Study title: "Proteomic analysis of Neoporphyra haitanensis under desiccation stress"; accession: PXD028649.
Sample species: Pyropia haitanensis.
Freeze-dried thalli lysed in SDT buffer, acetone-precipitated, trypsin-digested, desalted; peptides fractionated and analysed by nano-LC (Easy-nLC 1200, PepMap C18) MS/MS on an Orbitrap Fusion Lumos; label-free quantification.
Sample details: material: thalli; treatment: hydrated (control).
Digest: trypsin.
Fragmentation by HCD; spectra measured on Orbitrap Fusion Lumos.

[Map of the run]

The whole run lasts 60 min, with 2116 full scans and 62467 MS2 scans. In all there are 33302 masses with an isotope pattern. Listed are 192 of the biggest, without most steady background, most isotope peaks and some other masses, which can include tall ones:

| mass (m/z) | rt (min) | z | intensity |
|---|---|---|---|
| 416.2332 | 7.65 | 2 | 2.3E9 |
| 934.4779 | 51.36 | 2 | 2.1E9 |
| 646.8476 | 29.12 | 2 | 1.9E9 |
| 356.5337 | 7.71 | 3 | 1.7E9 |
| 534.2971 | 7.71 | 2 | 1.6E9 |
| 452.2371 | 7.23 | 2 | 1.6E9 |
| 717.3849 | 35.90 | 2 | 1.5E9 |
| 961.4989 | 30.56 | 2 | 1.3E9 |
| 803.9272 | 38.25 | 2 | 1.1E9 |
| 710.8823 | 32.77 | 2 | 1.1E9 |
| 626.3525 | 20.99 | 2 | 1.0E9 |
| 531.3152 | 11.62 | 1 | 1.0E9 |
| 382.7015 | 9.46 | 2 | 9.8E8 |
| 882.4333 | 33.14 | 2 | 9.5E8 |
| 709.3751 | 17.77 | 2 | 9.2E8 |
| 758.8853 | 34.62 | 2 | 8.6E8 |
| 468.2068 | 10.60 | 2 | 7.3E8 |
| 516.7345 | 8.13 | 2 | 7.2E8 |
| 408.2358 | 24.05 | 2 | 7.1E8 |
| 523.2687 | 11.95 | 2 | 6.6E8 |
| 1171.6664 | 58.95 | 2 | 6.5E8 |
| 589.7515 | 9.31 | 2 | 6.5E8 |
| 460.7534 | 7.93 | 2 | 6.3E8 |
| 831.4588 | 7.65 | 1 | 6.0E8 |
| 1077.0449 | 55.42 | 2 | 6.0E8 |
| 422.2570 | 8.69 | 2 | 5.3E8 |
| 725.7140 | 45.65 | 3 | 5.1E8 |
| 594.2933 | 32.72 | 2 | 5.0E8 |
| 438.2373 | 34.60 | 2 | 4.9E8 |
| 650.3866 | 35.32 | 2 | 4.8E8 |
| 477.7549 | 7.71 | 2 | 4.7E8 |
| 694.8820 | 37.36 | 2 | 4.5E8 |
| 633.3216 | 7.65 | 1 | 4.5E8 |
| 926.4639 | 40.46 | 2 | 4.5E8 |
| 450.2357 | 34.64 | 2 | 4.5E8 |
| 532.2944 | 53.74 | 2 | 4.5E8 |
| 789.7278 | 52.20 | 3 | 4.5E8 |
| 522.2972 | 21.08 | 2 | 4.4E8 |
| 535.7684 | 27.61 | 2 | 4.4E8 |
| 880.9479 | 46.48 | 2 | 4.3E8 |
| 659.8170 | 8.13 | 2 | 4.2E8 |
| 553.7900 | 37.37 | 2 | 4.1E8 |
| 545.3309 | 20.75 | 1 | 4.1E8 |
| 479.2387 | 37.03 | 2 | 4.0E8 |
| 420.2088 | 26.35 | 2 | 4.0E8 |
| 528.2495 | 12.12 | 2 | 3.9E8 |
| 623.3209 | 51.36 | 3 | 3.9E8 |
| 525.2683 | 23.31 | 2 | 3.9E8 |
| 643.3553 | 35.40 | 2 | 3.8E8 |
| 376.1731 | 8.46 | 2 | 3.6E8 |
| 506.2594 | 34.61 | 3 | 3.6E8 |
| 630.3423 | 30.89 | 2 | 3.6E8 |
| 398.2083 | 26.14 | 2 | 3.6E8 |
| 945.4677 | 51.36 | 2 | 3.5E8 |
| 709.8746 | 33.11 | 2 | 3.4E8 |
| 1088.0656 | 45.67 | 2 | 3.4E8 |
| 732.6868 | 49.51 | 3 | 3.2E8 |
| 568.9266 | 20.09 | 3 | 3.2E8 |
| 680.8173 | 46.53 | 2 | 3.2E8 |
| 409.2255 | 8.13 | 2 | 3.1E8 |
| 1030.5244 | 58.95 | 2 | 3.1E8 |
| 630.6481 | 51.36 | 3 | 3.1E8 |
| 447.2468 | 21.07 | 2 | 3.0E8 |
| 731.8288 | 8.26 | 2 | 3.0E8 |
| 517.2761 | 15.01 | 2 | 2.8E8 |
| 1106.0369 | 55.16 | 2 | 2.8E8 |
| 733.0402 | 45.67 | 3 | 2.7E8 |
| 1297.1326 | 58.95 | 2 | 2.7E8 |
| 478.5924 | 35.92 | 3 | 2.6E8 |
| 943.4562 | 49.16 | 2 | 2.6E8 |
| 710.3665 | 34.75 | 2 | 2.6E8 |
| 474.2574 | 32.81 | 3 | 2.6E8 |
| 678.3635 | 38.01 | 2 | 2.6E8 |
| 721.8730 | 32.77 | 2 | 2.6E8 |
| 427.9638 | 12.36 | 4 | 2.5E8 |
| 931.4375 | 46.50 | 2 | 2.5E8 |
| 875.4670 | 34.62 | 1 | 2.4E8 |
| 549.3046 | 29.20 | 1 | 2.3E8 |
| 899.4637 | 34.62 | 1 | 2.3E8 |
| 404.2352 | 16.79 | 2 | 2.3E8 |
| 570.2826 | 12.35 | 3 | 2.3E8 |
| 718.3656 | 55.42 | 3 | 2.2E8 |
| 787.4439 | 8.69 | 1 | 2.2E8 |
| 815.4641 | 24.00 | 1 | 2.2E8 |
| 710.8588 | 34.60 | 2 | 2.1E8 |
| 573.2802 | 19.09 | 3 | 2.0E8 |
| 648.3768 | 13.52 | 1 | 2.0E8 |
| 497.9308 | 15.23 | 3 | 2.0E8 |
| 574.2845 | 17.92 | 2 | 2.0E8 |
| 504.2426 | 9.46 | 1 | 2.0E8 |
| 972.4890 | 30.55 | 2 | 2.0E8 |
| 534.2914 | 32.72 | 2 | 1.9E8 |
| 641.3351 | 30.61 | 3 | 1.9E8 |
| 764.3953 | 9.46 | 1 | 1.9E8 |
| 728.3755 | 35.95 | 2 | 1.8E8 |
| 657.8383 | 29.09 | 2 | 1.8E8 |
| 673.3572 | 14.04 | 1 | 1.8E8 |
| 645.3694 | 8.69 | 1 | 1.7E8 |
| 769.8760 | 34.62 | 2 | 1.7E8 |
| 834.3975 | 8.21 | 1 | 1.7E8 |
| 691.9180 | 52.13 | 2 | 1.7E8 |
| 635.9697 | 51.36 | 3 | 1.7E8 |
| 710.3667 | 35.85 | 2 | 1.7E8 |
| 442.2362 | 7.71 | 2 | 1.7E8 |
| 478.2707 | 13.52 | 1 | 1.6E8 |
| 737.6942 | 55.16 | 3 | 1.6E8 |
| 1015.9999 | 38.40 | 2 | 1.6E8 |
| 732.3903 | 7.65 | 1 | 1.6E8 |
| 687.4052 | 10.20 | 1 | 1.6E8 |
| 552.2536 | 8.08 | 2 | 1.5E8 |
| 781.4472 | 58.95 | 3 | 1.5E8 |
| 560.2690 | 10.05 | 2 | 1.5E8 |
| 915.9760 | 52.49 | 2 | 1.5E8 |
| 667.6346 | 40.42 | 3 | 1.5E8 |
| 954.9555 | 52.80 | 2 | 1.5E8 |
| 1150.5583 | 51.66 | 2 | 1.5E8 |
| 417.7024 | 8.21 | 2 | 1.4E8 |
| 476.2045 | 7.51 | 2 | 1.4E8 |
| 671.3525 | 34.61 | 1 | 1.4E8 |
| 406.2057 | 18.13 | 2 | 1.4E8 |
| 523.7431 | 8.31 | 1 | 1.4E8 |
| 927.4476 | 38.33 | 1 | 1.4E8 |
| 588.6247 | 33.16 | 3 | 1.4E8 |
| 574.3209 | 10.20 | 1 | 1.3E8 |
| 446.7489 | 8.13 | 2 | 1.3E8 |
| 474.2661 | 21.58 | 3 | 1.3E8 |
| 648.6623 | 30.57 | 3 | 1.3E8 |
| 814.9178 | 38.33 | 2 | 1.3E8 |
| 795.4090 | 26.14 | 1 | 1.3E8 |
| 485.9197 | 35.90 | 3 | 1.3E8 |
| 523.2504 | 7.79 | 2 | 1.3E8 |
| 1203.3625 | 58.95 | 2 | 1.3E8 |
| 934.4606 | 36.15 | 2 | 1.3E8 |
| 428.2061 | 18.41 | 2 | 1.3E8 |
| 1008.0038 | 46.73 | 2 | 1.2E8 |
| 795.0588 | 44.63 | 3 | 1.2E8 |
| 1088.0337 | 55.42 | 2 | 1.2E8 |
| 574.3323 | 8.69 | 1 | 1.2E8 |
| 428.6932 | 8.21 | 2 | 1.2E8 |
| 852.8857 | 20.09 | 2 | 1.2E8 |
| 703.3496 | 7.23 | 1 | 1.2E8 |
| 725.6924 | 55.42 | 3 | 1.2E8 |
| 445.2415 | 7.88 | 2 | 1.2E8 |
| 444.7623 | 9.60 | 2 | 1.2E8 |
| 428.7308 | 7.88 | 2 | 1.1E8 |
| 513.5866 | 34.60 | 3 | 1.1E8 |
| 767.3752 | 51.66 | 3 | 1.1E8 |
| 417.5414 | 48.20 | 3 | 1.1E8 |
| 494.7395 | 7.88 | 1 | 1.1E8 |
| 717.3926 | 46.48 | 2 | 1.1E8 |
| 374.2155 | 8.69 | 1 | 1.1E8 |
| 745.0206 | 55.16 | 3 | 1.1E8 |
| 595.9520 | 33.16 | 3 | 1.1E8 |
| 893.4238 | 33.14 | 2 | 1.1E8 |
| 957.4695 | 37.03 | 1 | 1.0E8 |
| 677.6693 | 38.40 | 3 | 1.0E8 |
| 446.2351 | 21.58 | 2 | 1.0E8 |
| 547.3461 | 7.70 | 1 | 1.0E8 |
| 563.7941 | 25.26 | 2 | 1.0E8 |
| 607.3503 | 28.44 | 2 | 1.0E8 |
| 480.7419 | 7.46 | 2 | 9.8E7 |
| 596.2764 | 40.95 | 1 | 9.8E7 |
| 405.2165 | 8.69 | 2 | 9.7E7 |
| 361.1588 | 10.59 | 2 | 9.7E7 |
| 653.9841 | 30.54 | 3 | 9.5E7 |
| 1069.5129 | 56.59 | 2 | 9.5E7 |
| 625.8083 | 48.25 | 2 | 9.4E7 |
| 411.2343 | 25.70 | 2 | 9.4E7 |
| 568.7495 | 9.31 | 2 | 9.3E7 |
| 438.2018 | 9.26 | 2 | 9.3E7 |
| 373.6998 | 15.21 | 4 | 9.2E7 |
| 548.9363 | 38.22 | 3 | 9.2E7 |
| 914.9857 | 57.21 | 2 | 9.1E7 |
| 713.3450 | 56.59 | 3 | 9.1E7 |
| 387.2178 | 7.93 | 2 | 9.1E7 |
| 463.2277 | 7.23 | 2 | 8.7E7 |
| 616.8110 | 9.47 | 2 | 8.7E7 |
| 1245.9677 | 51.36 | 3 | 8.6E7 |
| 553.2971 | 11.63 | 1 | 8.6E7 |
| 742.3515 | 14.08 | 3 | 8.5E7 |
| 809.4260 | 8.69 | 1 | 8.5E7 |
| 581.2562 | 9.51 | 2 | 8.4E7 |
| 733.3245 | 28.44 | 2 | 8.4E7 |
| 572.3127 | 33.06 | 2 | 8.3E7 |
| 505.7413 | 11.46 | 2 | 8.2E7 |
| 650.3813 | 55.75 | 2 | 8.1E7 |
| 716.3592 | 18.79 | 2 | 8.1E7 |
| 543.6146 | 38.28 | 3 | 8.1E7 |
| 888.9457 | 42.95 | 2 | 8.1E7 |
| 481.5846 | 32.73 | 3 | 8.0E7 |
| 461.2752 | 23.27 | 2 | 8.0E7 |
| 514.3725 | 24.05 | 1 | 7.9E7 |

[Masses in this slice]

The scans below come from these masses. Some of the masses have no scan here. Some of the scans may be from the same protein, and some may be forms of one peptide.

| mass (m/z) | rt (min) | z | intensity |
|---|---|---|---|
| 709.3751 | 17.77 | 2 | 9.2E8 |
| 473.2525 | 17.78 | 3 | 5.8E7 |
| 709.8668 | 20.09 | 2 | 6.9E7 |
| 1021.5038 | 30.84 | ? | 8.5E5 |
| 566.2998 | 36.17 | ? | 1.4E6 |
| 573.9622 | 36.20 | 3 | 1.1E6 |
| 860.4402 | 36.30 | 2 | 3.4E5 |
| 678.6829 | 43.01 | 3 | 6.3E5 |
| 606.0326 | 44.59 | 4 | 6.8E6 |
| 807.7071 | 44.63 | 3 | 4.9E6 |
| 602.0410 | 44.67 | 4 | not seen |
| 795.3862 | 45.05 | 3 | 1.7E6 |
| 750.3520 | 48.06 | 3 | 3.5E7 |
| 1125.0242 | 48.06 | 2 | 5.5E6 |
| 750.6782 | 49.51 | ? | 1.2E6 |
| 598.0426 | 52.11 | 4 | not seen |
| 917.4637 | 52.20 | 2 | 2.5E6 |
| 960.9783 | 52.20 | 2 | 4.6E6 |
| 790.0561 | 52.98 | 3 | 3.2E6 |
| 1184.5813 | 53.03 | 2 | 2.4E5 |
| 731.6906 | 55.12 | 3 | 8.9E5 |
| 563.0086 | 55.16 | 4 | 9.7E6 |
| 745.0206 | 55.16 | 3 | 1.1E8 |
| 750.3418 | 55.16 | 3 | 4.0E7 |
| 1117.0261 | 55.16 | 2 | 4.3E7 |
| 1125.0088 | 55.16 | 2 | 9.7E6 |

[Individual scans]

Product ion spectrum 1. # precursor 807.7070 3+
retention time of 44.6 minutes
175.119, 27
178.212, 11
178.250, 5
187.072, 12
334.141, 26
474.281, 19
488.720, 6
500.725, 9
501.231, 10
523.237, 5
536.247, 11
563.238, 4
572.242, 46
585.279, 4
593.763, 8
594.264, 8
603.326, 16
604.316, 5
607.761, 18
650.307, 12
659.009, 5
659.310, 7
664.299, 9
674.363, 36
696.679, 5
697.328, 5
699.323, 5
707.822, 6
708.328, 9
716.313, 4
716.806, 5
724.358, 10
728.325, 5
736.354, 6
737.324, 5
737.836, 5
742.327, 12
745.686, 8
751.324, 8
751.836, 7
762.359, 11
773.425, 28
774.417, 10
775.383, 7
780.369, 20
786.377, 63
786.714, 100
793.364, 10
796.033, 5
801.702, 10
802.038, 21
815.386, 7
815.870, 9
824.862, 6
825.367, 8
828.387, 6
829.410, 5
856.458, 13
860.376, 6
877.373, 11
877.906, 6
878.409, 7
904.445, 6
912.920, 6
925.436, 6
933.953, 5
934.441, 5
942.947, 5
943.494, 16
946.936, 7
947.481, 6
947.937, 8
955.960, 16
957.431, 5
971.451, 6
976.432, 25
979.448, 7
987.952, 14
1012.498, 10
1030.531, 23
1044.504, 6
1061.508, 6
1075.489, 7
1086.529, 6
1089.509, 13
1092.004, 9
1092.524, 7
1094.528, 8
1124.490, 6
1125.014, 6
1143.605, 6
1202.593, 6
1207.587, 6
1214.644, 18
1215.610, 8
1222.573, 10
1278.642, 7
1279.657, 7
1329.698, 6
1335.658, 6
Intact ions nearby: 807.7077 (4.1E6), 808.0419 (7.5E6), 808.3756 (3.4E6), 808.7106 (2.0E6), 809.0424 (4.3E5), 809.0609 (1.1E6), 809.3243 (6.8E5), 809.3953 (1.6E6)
Leading candidate: GEFLSNTQLDALSSM[+15.9949]VAEGNKR + a calcium ion in place of two protons (+37.947 Da) (site open)
P(correct): 0.90
Next best: none found
Ion assignments: p-64^3+ isotope (786.714), p-64^3+ (786.377), y6 (674.363), y7 (773.425), y1 (175.119), b3 (334.141), y10-64 (1030.531), p-17^3+ (802.038), y4 (474.281), y9-64 (943.494), y5 (603.326), y18^2+ (987.952), b2 (187.072), p-18^3+ (801.702), y19-64^2+ (1012.498), y20^3+ (745.686), y10 (1094.528), y16-18^2+ (878.409), y18-17^2+ (979.448), y12 (1278.642), y11 (1207.587), y15-17^2+ (828.387), y19^2+ (1044.504), b8-17 (860.376), y11^2+ (604.316), y13^2+ (716.313)

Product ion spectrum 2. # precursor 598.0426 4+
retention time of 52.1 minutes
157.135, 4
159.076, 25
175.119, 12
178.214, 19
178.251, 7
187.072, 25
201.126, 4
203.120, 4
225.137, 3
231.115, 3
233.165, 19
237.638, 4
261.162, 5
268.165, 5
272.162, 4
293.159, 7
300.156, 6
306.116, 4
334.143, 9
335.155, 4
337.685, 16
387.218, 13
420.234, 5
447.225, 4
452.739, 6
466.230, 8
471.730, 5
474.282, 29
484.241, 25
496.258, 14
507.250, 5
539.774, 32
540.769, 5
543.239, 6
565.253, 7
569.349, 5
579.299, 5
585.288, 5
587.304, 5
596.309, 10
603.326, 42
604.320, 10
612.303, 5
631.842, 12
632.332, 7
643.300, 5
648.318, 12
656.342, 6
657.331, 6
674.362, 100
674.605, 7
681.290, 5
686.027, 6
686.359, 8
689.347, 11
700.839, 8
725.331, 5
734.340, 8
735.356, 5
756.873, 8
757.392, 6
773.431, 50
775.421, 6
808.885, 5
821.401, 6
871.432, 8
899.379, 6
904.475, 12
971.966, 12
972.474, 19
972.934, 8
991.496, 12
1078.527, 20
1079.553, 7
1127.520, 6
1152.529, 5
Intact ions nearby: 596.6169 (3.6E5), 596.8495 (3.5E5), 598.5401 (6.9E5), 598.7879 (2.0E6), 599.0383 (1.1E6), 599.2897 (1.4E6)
Relative to scan 1, this peptide measures about 31.96 Da lighter. Recurring here: that scan's b2, b3, y1, y4, y5, y6 and y7. Moved by the same mass, divided by the ion's charge: that scan's y18^2+ to 971.966.
Leading candidate: GEFLSNTQLDALSSMVAEGNKR with a sodium ion in place of a proton (+21.982 Da) (unlocalised)
P(correct): 0.90
Next best: none found
Ion assignments: y6 (674.362), y7 (773.431), y5 (603.326), y10^2+ (539.774), y4 (474.282), a2 (159.076), b2 (187.072), y10 (1078.527), b9-18 (972.474), internal-FL-28 (233.165), y6^2+ (337.685), y9^2+ (496.258), y7^2+ (387.218), y9 (991.496), y8 (904.475), y18^2+ (971.966), y1 (175.119), y18^3+ (648.318), y11^2+ (596.309), b3 (334.143), y14^2+ (756.873), y16^2+ (871.432), y5-18^2+ (293.159), b10 (1127.520), y8^2+ (452.739), internal-VAE (300.156), y6-17 (657.331), y6-18 (656.342), internal-FL (261.162), y11-18^2+ (587.304), internal-LS (201.126), internal-ALS (272.162), b4 (447.225), internal-MV-28 (203.120), y4^2+ (237.638), internal-MV (231.115)

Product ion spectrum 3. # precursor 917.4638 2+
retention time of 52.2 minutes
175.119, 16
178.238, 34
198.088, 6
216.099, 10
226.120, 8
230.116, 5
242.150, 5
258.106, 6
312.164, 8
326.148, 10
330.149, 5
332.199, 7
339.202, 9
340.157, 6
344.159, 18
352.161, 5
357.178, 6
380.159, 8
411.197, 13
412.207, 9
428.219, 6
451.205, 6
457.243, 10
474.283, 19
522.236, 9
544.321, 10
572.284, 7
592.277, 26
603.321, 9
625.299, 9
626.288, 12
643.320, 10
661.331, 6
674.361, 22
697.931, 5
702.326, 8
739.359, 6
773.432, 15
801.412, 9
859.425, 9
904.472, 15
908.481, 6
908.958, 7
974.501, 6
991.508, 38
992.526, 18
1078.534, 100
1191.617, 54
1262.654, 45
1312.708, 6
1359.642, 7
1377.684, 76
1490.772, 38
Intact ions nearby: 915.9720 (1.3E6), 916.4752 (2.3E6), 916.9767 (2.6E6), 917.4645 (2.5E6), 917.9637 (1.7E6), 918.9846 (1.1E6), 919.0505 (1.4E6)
Compared with scan 2, the neutral mass is about 555.23 Da lighter. The peaks in common include scan 2's y1, y4, y5, y6, y7, y8, y9 and y10.
Leading candidate: NTQLDALSSMVAEGNKR
P(correct): 0.99
Next best: none found
Ion assignments: y10 (1078.534), y13 (1377.684), y11 (1191.617), y12 (1262.654), y9 (991.508), y14 (1490.772), y6 (674.361), y4 (474.283), b3 (344.159), y1 (175.119), y8 (904.472), y7 (773.432), b6-17 (626.288), b4 (457.243), b2 (216.099), b3-18 (326.148), b6-18 (625.299), y15-17^2+ (801.412), y5 (603.321), p-17^2+ (908.958), b7-17 (739.359), b2-18 (198.088), internal-QLD (357.178), internal-QLDA (428.219), internal-TQ (230.116), internal-QL (242.150)

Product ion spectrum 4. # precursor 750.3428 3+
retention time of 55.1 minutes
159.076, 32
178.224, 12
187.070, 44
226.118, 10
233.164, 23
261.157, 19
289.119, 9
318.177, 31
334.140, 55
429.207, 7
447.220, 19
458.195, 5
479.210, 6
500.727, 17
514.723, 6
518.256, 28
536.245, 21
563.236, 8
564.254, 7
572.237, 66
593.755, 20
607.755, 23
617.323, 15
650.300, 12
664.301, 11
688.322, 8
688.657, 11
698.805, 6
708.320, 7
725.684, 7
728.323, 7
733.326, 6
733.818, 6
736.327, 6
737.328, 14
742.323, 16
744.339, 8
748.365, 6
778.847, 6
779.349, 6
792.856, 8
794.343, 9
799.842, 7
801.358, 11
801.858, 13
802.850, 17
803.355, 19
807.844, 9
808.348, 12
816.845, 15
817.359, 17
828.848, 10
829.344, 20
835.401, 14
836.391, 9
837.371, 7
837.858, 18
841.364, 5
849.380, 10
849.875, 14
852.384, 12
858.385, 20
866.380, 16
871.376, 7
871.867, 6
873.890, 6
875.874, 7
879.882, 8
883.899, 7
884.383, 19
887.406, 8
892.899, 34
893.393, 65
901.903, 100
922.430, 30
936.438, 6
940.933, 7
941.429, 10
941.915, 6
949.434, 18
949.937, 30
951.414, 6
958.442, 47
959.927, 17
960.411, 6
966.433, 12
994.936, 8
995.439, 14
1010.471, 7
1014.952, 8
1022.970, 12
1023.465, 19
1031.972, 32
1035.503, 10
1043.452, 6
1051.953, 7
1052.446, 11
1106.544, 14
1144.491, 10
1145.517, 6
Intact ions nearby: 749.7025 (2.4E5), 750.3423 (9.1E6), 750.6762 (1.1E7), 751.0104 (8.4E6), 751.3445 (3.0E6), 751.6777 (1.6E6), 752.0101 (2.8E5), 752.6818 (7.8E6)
Relative to scan 1, this peptide measures about 172.09 Da lighter. The peaks in common include that scan's b2 and b3. Shifted by that mass, divided by the ion's charge: scan 1's y10 to 922.430 (y9 here), y11 to 1035.503 (y10 here), y12 to 1106.544 (y11 here), y18^2+ to 901.903 (y17^2+ here), y19^2+ to 958.442 (y18^2+ here).
Leading candidate: GEFLSNTQLDALSSMVAEGNK with a calcium ion in place of two protons (+37.947 Da) (unlocalised)
P(correct): 0.90
Next best: none found
Ion assignments: y17^2+ (901.903), y17-17^2+ (893.393), b3 (334.140), y18^2+ (958.442), b2 (187.070), y17-18^2+ (892.899), a2 (159.076), y19^2+ (1031.972), y3 (318.177), y18-17^2+ (949.937), y9 (922.430), y5 (518.256), y16^2+ (858.385), y19-17^2+ (1023.465), b4 (447.220), y2 (261.157), y18-18^2+ (949.434), y14-17^2+ (742.323), y6 (617.323), y16-17^2+ (849.875), y11 (1106.544), y8 (835.401), y15^2+ isotope (801.858), y19-18^2+ (1022.970), y15^2+ (801.358), y19^3+ isotope (688.657), y10 (1035.503), y16-18^2+ (849.380), y19^3+ (688.322), y15-17^2+ (792.856), p-18^3+ (744.339), b4-18 (429.207), y7 (748.365)

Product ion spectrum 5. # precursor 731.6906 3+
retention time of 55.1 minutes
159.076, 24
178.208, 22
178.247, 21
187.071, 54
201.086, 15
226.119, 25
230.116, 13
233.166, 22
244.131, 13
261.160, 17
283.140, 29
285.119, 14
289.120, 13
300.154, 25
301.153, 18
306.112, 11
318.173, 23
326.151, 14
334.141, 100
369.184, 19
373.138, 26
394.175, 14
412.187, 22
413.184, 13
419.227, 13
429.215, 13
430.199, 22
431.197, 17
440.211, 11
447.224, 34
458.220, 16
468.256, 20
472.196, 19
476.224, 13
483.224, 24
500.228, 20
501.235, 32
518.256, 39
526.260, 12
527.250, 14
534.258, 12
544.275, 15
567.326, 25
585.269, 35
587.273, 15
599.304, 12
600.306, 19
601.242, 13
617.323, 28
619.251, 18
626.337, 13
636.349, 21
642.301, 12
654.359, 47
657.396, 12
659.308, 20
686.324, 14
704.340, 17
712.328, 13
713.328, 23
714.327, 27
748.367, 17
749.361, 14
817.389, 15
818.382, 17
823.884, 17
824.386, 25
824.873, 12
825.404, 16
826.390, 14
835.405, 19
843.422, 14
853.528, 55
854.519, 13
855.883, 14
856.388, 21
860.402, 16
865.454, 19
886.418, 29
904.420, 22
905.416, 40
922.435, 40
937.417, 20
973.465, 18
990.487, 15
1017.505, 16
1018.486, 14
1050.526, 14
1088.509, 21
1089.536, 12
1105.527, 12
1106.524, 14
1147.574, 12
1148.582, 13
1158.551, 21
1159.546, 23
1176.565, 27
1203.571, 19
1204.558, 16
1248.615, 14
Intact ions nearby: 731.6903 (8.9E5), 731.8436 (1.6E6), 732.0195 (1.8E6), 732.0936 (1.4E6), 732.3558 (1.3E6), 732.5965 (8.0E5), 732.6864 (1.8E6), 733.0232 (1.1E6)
Leading candidate: not identified

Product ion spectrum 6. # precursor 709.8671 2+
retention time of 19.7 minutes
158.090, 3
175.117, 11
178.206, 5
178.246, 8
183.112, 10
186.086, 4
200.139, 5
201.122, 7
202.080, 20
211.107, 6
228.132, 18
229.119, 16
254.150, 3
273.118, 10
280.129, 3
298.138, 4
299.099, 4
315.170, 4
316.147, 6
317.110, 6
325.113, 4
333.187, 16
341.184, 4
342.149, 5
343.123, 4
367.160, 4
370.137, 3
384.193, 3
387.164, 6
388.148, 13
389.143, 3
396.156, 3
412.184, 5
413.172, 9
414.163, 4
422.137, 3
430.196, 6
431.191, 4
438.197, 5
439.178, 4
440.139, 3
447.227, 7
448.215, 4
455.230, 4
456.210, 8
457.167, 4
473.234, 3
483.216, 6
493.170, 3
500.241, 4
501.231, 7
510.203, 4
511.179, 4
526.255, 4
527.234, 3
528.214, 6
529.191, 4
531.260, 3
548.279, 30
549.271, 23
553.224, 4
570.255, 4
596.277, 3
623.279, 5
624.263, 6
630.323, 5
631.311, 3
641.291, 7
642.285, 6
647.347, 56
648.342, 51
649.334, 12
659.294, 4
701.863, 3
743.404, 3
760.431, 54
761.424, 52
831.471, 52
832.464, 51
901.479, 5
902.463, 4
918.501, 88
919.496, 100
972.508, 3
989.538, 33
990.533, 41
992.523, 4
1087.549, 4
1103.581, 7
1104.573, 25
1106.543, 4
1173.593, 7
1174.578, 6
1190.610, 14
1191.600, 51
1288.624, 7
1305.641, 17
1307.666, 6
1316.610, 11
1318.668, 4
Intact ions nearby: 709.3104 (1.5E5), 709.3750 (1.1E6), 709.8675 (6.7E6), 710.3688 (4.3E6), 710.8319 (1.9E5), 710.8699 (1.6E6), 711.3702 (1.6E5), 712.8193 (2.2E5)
Leading candidate: IN[+0.9840]SNASAIVTNSAR
P(correct): 0.45
Next best: INSN[+0.9840]ASAIVTNSAR (0.45)
Ion assignments, assuming the first: y9 isotope (919.496), y9 (918.501), y6 (647.347), y7 (760.431), y8 (831.471), y10 isotope (990.533), y10 (989.538), y5 (548.279), internal-SN (202.080), y13 (1305.641), y3 (333.187), b2 (229.119), y12 (1190.610), internal-N[+0.9840]SNA (388.148), y1 (175.117), internal-SNA (273.118), b4-17 (413.172), y13-17 (1288.624), b5 (501.231), y4 (447.227), a2 (201.122), y11 (1103.581), b7-18 (641.291), internal-N[+0.9840]SN (317.110), b2-18 (211.107), b3 (316.147), b4 (430.196), b5-18 (483.216), b4-18 (412.184), y9-17 (901.479), y6-17 (630.323), internal-N[+0.9840]SN-18 (299.099), b7 (659.294), b6-18 (570.255), internal-NA (186.086), b3-18 (298.138), y7-17 (743.404), y1-17 (158.090), y5-17 (531.260), b10 (972.508), a5 (473.234)

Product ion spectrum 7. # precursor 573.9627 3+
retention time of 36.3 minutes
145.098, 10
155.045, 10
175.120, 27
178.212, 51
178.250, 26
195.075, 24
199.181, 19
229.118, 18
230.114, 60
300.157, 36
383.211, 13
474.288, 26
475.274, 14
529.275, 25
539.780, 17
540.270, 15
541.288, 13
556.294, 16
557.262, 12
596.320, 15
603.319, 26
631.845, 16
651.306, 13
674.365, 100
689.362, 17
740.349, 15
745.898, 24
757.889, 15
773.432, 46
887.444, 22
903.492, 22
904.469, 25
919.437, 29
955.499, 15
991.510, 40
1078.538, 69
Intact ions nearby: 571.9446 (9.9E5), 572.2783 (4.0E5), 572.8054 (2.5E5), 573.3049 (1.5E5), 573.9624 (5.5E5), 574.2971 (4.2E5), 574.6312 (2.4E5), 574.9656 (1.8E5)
Against scan 3, this peptide measures about 114.05 Da lighter. The peaks in common include that scan's y1, y4, y5, y6, y7, y8, y9 and y10. Moved by the same mass: that scan's b3 to 230.114 (b2 here).
Leading candidate: TQLDALSSMVAEGNKR
P(correct): 0.99
Next best: none found
Ion assignments: y6 (674.365), y10 (1078.538), b2 (230.114), y7 (773.432), y9 (991.510), internal-LDA (300.157), y1 (175.120), y4 (474.288), y5 (603.319), b5 (529.275), y8 (904.469), y14^2+ (745.898), y8-17 (887.444), internal-LD (229.118), y10^2+ (539.780), y13^2+ (689.362), y12^2+ (631.845), y11^2+ (596.320)

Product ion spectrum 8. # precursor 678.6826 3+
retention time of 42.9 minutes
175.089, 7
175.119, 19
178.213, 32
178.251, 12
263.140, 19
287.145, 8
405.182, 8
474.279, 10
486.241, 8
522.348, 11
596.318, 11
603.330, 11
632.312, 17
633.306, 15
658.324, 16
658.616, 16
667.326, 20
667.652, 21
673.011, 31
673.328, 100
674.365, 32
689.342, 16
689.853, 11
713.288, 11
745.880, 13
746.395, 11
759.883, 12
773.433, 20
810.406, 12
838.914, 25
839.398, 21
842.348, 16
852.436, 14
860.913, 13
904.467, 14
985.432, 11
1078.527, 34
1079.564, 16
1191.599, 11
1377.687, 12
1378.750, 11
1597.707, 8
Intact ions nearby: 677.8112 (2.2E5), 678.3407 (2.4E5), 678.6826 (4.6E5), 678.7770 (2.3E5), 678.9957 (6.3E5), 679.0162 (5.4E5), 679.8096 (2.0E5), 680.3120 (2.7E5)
Against scan 3, the neutral mass is about 200.11 Da heavier. The peaks in common include that scan's y4, y5, y6, y7, y8, y10, y11 and y13.
Leading candidate: LSNTQLDALSSMVAEGNKR
P(correct): 0.99
Next best: none found
Ion assignments: y10 (1078.527), y6 (674.365), p-17^3+ (673.011), y7 (773.433), y1 (175.119), y13^2+ (689.342), y8 (904.467), y14^2+ (745.880), y13 (1377.687), y11 (1191.599), y5 (603.330), y11^2+ (596.318), y4 (474.279), internal-SSMV (405.182)

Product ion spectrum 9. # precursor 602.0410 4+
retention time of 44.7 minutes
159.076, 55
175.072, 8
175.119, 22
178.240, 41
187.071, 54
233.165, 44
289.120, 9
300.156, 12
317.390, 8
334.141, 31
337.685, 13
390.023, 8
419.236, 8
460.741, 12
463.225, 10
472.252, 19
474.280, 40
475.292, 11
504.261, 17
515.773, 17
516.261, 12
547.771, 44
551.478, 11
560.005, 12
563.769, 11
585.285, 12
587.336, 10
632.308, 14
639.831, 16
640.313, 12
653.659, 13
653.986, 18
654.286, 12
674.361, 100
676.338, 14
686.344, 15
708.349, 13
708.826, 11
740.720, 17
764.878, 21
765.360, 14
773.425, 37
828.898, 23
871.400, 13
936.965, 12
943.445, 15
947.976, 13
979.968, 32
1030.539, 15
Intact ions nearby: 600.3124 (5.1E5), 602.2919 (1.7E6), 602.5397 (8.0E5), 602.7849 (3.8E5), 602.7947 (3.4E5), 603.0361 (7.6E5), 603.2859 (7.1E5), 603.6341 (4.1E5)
Relative to scan 2, this peptide measures about 15.99 Da heavier. The peaks in common include that scan's b2, b3, y1, y4, y6, y6^2+ and y7. Shifted by that mass, divided by the ion's charge: scan 2's y8^2+ to 460.741, y10^2+ to 547.771, y14^2+ to 764.878, y18^2+ to 979.968.
Leading candidate: GEFLSNTQLDALSSM[+15.9949]VAEGNKR + a sodium ion in place of a proton (+21.982 Da) (site open)
P(correct): 0.90
Next best: none found
Ion assignments: y6 (674.361), a2 (159.076), b2 (187.071), y10^2+ (547.771), y4 (474.280), y7 (773.425), y18^2+ (979.968), b3 (334.141), y15^2+ (828.898), y1 (175.119), y14^2+ (764.878), y10-64^2+ (515.773), y12^2+ (639.831), y6^2+ (337.685), y8^2+ (460.741), internal-VAE (300.156), internal-SS (175.072)

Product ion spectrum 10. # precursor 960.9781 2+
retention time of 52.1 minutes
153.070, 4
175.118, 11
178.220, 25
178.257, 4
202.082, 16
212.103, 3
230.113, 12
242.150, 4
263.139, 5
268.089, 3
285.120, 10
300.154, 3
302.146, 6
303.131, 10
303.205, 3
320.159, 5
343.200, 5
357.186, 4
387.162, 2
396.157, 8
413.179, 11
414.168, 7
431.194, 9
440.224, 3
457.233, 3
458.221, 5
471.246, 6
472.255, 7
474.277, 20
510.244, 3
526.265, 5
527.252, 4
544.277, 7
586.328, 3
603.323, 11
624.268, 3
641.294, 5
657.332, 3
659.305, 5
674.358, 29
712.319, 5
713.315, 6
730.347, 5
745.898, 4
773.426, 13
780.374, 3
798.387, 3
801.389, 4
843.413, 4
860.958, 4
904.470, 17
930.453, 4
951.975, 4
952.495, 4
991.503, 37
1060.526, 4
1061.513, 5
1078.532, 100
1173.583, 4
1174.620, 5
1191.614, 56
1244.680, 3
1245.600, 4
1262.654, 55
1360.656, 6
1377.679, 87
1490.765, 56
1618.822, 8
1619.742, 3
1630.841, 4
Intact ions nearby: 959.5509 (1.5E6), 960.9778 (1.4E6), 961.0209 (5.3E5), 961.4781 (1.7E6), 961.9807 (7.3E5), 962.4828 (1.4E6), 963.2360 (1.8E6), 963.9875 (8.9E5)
Relative to scan 3, this peptide measures about 87.03 Da heavier. The two peak together, so the shorter may have broken off the longer in the ion source. Shared peaks include scan 3's y7, y8, y9, y10, y11, y12, y13 and y14. Moved by the same mass: that scan's b2 to 303.131 (b3 here), b3 to 431.194 (b4 here), b4 to 544.277 (b5 here).
Leading candidate: SNTQLDALSSMVAEGNKR
P(correct): 0.99
Next best: none found
Ion assignments: y10 (1078.532), y13 (1377.679), y14 (1490.765), y11 (1191.614), y12 (1262.654), y9 (991.503), y6 (674.358), y4 (474.277), y8 (904.470), b2 (202.082), y7 (773.426), internal-TQ (230.113), b4-18 (413.179), y5 (603.323), y1 (175.118), b3 (303.131), b3-18 (285.120), b4 (431.194), y15 (1618.822), b5 (544.277), b4-17 (414.168), y13-17 (1360.656), b7-17 (713.315), b6 (659.305), b5-18 (526.265), b6-18 (641.294), b7-18 (712.319), internal-TQL (343.200), b7 (730.347), y10-17 (1061.513), y10-18 (1060.526), internal-QL (242.150), p-18^2+ (951.975), b9 (930.453), b5-17 (527.252), y14^2+ (745.898), b8 (843.413), y15-17^2+ (801.389), internal-TQ-18 (212.103), y6-17 (657.332), internal-LDA (300.154)

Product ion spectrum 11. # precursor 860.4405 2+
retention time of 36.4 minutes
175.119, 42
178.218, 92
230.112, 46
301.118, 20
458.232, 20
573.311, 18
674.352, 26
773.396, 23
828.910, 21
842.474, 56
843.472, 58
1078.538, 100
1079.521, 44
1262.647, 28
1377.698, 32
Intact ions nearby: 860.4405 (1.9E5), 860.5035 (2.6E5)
The same neutral mass as scan 7, at another charge and at about the same time. Shared peaks include scan 7's b2, y1, y6 and y10.
Leading candidate: TQLDALSSMVAEGNKR
P(correct): 0.90
Next best: none found
Ion assignments: y10 (1078.538), b2 (230.112), y1 (175.119), y13 (1377.698), y12 (1262.647), y6 (674.352), b15^2+ (773.396), b4 (458.232)

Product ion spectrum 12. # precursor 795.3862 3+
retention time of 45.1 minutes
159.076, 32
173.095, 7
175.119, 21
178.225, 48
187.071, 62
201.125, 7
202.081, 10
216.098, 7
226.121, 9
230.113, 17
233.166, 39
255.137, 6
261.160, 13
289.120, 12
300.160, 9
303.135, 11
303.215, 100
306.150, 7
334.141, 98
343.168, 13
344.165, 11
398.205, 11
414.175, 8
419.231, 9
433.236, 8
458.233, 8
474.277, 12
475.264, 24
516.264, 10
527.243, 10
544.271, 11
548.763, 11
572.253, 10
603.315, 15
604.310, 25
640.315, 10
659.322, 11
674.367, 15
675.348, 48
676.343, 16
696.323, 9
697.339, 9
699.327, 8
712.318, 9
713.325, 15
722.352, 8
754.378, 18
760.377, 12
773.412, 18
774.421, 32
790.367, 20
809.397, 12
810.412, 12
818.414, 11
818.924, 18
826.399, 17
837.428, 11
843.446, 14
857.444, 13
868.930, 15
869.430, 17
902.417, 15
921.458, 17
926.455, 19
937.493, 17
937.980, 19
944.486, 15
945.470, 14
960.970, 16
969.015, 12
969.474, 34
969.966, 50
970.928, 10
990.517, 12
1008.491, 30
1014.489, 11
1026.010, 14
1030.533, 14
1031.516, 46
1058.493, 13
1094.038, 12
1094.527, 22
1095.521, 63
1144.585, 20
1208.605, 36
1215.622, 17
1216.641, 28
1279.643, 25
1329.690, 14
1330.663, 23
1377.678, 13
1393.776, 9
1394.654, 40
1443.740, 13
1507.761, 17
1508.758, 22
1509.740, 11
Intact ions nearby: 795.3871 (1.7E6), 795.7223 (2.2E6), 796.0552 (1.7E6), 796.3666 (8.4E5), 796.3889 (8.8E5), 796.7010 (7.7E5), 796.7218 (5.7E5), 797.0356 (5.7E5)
Relative to scan 9, the neutral mass is about 21.00 Da lighter. Shared peaks include scan 9's b2, b3 and y1. Shifted by that mass, divided by the ion's charge: scan 9's y14^2+ to 754.378, y15^2+ to 818.414, y18^2+ to 969.474.
Leading candidate: GEFLSNTQLDALSSM[+15.9949]VAEGN[+0.9840]KR
P(correct): 0.98
Next best: none found
Ion assignments: y2 (303.215), b3 (334.141), y10 (1095.521), b2 (187.071), y6 (675.348), y10-64 (1031.516), y13 (1394.654), internal-FL-28 (233.166), y11 (1208.605), y18^2+ (969.474), y7 (774.421), a2 (159.076), y9 (1008.491), y12 (1279.643), y5 (604.310), y4 (475.264), y13-64 (1330.663), y14 isotope (1508.758), y1 (175.119), y14^2+ (754.378), internal-TQ (230.113), y16^2+ isotope (869.430), y8 (921.458), y14 (1507.761), y18-17^2+ (960.970), y9-64 (944.486), y16^2+ (868.930), y19^2+ (1026.010), internal-FL (261.160), y15-18^2+ (809.397), internal-SNT (303.135), y15^2+ (818.414), y12^2+ (640.315), internal-LDA (300.160), y4-17 (458.233), internal-NT (216.098), internal-LS (201.125), a3 (306.150)

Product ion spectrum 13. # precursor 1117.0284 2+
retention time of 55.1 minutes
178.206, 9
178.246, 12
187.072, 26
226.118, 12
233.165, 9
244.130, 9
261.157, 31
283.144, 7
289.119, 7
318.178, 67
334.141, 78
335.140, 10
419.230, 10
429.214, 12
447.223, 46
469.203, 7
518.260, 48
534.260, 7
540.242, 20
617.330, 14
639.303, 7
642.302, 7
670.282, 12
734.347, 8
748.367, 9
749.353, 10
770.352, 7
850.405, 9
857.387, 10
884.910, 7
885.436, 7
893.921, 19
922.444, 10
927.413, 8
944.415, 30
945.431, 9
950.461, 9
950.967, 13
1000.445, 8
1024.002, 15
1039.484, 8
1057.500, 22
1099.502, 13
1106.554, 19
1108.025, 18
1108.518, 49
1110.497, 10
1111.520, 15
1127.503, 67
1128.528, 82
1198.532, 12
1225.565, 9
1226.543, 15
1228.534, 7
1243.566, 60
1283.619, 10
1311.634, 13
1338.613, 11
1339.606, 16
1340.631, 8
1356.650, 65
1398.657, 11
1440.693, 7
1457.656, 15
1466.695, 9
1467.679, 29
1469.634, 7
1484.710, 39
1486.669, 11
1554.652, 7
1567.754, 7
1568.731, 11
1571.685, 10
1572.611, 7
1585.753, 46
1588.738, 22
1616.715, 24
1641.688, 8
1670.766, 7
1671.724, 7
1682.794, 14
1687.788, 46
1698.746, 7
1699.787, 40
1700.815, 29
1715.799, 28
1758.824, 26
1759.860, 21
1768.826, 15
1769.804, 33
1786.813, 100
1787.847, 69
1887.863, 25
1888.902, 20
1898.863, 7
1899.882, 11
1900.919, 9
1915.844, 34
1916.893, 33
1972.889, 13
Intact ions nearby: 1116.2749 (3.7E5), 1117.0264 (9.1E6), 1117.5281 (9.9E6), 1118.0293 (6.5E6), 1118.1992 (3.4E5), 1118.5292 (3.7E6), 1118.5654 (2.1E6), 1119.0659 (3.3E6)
Compared with scan 2, this peptide measures about 156.10 Da lighter. Shared peaks include scan 2's b2, b3, b4 and b10. Shifted by that mass: that scan's y4 to 318.178 (y3 here), y6 to 518.260 (y5 here), y7 to 617.330 (y6 here), y8 to 748.367 (y7 here), y10 to 922.444 (y9 here).
Leading candidate: GEFLSNTQLDALSSMVAEGNK plus a sodium ion in place of a proton (+21.982 Da), site not determined
P(correct): 0.90
Next best: none found
Ion assignments: b17 (1786.813), b3 (334.141), b10 (1127.503), y3 (318.178), y13 (1356.650), y12 (1243.566), p-17^2+ (1108.518), y5 (518.260), b4 (447.223), y15 (1585.753), y16 (1699.787), y14 (1484.710), b17-17 (1769.804), y2 (261.157), b14-18 (1467.679), b16 (1715.799), b2 (187.072), b15 (1616.715), a15 (1588.738), y11 (1106.554), y17^2+ (893.921), p-18^2+ (1108.025), y13-17 (1339.606), y19^2+ (1024.002), y12-17 (1226.543), b17-18 (1768.826), y6 (617.330), y16-17 (1682.794), b12 (1311.634), a10 (1099.502), b19 (1972.889), y18^2+ isotope (950.967), b4-18 (429.214), b11 (1198.532), b13 (1398.657), y15-17 (1568.731), b7 (749.353), a4 (419.230), y9 (922.444), y2-17 (244.130), y18^2+ (950.461), y12-18 (1225.565), y16^2+ (850.405), y7 (748.367), y14-18 (1466.695), y14-17^2+ (734.347), y15-18 (1567.754), b5 (534.260), b16-17 (1698.746), b18-17 (1898.863), y17-18^2+ (884.910)

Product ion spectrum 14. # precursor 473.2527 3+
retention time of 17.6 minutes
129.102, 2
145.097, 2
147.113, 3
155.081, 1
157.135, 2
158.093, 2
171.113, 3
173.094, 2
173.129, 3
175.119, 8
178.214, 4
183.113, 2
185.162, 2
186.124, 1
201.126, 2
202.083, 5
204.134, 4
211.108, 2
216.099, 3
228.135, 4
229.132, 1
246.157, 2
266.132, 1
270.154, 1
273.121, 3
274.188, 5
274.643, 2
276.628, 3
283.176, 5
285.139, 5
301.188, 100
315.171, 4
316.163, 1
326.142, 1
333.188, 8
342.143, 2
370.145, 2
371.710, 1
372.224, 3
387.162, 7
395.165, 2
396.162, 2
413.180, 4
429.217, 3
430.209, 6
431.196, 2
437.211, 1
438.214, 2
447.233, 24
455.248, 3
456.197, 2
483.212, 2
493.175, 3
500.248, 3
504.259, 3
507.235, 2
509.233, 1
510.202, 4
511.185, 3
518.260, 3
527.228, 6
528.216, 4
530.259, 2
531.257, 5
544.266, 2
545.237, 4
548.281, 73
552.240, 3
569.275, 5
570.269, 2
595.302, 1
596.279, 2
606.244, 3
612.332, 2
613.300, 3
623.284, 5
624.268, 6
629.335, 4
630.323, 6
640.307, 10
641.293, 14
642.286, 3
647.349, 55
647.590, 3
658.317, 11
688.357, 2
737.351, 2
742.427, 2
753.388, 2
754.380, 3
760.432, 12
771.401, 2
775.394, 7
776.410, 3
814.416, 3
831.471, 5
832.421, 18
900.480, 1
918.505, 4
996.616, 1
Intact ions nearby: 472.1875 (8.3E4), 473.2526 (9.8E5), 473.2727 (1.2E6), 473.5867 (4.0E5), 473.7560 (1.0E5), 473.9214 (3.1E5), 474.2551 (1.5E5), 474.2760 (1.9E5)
Leading candidate: INSNASAIVTNSAR
P(correct): 0.99
Next best: none found
Ion assignments: y5 (548.281), y6 (647.349), y4 (447.233), b7-17 (641.293), y7 (760.432), b7 (658.317), b7-18 (640.307), y1 (175.119), y3 (333.188), internal-NSNA (387.162), y4-17 (430.209), y6-17 (630.323), b6-18 (569.275), y8 (831.471), internal-NS (202.083), y5-17 (531.257), b2 (228.135), y6-18 (629.335), y9 (918.505), b3 (315.171), b5 (500.248), b8-17 (754.380), internal-SNA (273.121), internal-TN (216.099), b8 (771.401), y2 (246.157), y1-17 (158.093), y5^2+ (274.643), b2-17 (211.108), b8-18 (753.388), y7-18 (742.427), y3-17 (316.163), y2-17 (229.132), y5-17^2+ (266.132)

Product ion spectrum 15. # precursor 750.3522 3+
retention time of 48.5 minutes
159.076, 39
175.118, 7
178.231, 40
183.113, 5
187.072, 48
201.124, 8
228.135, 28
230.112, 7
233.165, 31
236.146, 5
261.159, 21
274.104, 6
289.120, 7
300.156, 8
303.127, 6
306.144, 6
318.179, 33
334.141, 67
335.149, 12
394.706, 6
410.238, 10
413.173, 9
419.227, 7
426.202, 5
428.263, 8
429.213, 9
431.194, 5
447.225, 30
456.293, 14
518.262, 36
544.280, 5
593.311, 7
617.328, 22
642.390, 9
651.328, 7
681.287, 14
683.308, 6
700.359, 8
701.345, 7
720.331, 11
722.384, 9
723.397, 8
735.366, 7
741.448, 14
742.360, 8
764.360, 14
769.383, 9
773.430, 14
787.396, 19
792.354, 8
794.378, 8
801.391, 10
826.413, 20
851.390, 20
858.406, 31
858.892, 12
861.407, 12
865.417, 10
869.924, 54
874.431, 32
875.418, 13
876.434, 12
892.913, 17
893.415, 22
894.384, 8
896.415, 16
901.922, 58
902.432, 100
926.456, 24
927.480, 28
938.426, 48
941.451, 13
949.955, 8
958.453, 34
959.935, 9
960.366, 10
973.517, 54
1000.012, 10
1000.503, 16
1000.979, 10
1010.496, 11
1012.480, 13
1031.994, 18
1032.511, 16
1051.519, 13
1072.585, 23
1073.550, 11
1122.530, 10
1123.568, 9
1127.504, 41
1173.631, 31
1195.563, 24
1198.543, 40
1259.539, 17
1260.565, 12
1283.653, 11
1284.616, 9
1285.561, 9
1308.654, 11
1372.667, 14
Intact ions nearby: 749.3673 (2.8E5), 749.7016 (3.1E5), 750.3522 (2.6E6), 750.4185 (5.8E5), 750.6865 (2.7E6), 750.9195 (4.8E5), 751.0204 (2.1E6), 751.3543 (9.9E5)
Compared with scan 13, this peptide measures about 15.99 Da heavier. Shared peaks include that scan's b3, b4, b10, b11, y2, y3, y5 and y6. Shifted by that mass, divided by the ion's charge: scan 13's y7 to 764.360, y9 to 938.426, y11 to 1122.530, y12 to 1259.539, y16^2+ to 858.406.
Leading candidate: GEFLSNTQLDALSSM[+15.9949]VAEGNK, carrying a sodium ion in place of a proton (+21.982 Da) at an undetermined site
P(correct): 0.90
Next best: none found
Ion assignments: b3 (334.141), y17^2+ (901.922), y17-64^2+ (869.924), y9 (938.426), b2 (187.072), b10 (1127.504), b11 (1198.543), a2 (159.076), y5 (518.262), y18^2+ (958.453), y3 (318.179), y9-64 (874.431), y16^2+ (858.406), b4 (447.225), y18-64^2+ (926.456), y12-64 (1195.563), y17-17^2+ (893.415), y6 (617.328), y2 (261.159), y8 (851.390), y8-64 (787.396), y19^2+ (1031.994), y17-18^2+ (892.913), y12 (1259.539), y7 (764.360), y10 (1051.519), y13-64 (1308.654), y11 (1122.530), y15^2+ (801.391), y15-64^2+ (769.383), b4-18 (429.213), y18-17^2+ (949.955), y6-18^2+ (300.156), internal-LS (201.124), a4 (419.227), a3 (306.144), y8^2+ (426.202), internal-SNTQ (431.194), internal-LS-18 (183.113)

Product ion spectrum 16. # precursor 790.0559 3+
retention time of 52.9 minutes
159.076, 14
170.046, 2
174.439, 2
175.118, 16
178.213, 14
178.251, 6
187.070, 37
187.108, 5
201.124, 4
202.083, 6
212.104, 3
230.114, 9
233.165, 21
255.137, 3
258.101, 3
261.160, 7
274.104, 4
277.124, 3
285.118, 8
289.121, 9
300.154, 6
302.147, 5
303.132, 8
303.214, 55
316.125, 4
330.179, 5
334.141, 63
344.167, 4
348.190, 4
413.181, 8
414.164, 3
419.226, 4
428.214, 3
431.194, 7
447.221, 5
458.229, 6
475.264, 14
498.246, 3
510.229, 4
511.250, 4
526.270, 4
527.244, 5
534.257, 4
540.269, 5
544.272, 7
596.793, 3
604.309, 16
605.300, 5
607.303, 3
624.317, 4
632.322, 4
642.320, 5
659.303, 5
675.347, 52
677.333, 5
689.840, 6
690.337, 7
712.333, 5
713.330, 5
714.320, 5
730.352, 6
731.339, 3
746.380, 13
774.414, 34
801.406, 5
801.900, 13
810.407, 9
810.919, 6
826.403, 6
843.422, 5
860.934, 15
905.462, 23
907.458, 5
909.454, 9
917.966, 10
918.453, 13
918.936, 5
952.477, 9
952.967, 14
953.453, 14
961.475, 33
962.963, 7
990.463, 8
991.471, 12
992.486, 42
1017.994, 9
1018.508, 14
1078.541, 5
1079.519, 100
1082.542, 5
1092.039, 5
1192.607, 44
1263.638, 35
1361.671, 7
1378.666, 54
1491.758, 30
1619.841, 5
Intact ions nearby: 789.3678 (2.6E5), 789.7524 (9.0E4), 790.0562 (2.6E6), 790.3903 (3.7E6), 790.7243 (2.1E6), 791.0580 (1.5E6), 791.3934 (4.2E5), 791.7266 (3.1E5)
Compared with scan 12, the neutral mass is about 15.99 Da lighter. Shared peaks include scan 12's b2, b3, y1, y2, y4, y5, y6 and y7. Moved by the same mass: that scan's y8 to 905.462, y9 to 992.486, y10 to 1079.519, y11 to 1192.607, y12 to 1263.638.
Leading candidate: GEFLSNTQLDALSSMVAEGN[+0.9840]KR
P(correct): 0.99
Next best: none found
Ion assignments: y10 (1079.519), b3 (334.141), y2 (303.214), y13 (1378.666), y6 (675.347), y11 (1192.607), y9 (992.486), b2 (187.070), y12 (1263.638), y7 (774.414), y18^2+ (961.475), y14 (1491.758), y8 (905.462), internal-FL-28 (233.165), y1 (175.118), y5 (604.309), y16^2+ (860.934), a2 (159.076), y4 (475.264), y18-17^2+ (952.967), y15-17^2+ (801.900), y14^2+ (746.380), y17^2+ (917.966), internal-TQ (230.114), y17-17^2+ (909.454), y18-18^2+ (952.477), y15^2+ (810.407), internal-SNT (303.132), internal-SNT-18 (285.118), internal-SNTQ (431.194), y13^2+ isotope (690.337), internal-FL (261.160), y13^2+ (689.840), internal-LDA (300.154), y4-17 (458.229), internal-SN (202.083), y15-18^2+ (801.406), y10^2+ (540.269), y20-18^2+ (1082.542), b4 (447.221), b5 (534.257), internal-LS (201.124), y12^2+ (632.322), b3-18 (316.125), internal-FLS (348.190), internal-TQ-18 (212.104), b7-18 (731.339), internal-QLDA (428.214)

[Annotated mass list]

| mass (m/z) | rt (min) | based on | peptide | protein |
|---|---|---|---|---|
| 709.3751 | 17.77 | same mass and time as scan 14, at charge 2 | INSNASAIVTNSAR | cpcB |
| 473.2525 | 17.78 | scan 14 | INSNASAIVTNSAR | cpcB |
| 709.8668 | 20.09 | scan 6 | IN[+0.9840]SNASAIVTNSAR (site uncertain) | cpcB |
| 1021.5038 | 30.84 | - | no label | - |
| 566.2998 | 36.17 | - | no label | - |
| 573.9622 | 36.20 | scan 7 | TQLDALSSMVAEGNKR | cpcB |
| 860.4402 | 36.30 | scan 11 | TQLDALSSMVAEGNKR | cpcB |
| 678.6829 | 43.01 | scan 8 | LSNTQLDALSSMVAEGNKR | cpcB |
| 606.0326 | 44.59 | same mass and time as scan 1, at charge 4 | GEFLSNTQLDALSSM[+15.9949]VAEGNKR and a calcium ion in place of two protons (+37.947 Da), position not fixed by the fragments | cpcB |
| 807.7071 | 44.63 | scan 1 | GEFLSNTQLDALSSM[+15.9949]VAEGNKR with a calcium ion in place of two protons (+37.947 Da); the site is not settled | cpcB |
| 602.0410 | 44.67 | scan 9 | GEFLSNTQLDALSSM[+15.9949]VAEGNKR, carrying a sodium ion in place of a proton (+21.982 Da) at an undetermined site | cpcB |
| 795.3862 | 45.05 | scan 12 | GEFLSNTQLDALSSM[+15.9949]VAEGN[+0.9840]KR | cpcB |
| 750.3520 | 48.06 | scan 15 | GEFLSNTQLDALSSM[+15.9949]VAEGNK with a sodium ion in place of a proton (+21.982 Da); the site is not settled | cpcB |
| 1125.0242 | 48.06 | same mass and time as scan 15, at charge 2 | GEFLSNTQLDALSSM[+15.9949]VAEGNK, carrying a sodium ion in place of a proton (+21.982 Da) at an undetermined site | cpcB |
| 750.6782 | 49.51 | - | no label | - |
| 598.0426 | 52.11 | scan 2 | GEFLSNTQLDALSSMVAEGNKR and a sodium ion in place of a proton (+21.982 Da), position not fixed by the fragments | cpcB |
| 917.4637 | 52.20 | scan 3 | NTQLDALSSMVAEGNKR | cpcB |
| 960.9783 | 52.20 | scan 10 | SNTQLDALSSMVAEGNKR | cpcB |
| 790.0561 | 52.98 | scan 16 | GEFLSNTQLDALSSMVAEGN[+0.9840]KR | cpcB |
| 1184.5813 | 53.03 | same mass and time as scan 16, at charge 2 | GEFLSNTQLDALSSMVAEGN[+0.9840]KR | cpcB |
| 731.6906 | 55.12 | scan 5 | no label | - |
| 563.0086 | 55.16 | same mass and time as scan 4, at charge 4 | GEFLSNTQLDALSSMVAEGNK, carrying a calcium ion in place of two protons (+37.947 Da) at an undetermined site | cpcB |
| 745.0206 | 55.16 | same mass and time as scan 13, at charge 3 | GEFLSNTQLDALSSMVAEGNK plus a sodium ion in place of a proton (+21.982 Da), site not determined | cpcB |
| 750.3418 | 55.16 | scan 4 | GEFLSNTQLDALSSMVAEGNK with a calcium ion in place of two protons (+37.947 Da); the site is not settled | cpcB |
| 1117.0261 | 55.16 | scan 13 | GEFLSNTQLDALSSMVAEGNK, carrying a sodium ion in place of a proton (+21.982 Da) at an undetermined site | cpcB |
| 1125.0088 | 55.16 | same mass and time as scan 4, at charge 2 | GEFLSNTQLDALSSMVAEGNK + a calcium ion in place of two protons (+37.947 Da) (site open) | cpcB |

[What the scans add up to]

- Scans 1, 2, 3, 4, 6, 7, 8, 9, 10, 11, 12, 13, 14, 15 and 16: 7 peptides of C-phycocyanin beta chain (cpcB, Q1XDB0, Pyropia yezoensis). These scans cover residues 16-37 and 44-57 of its 172 residues.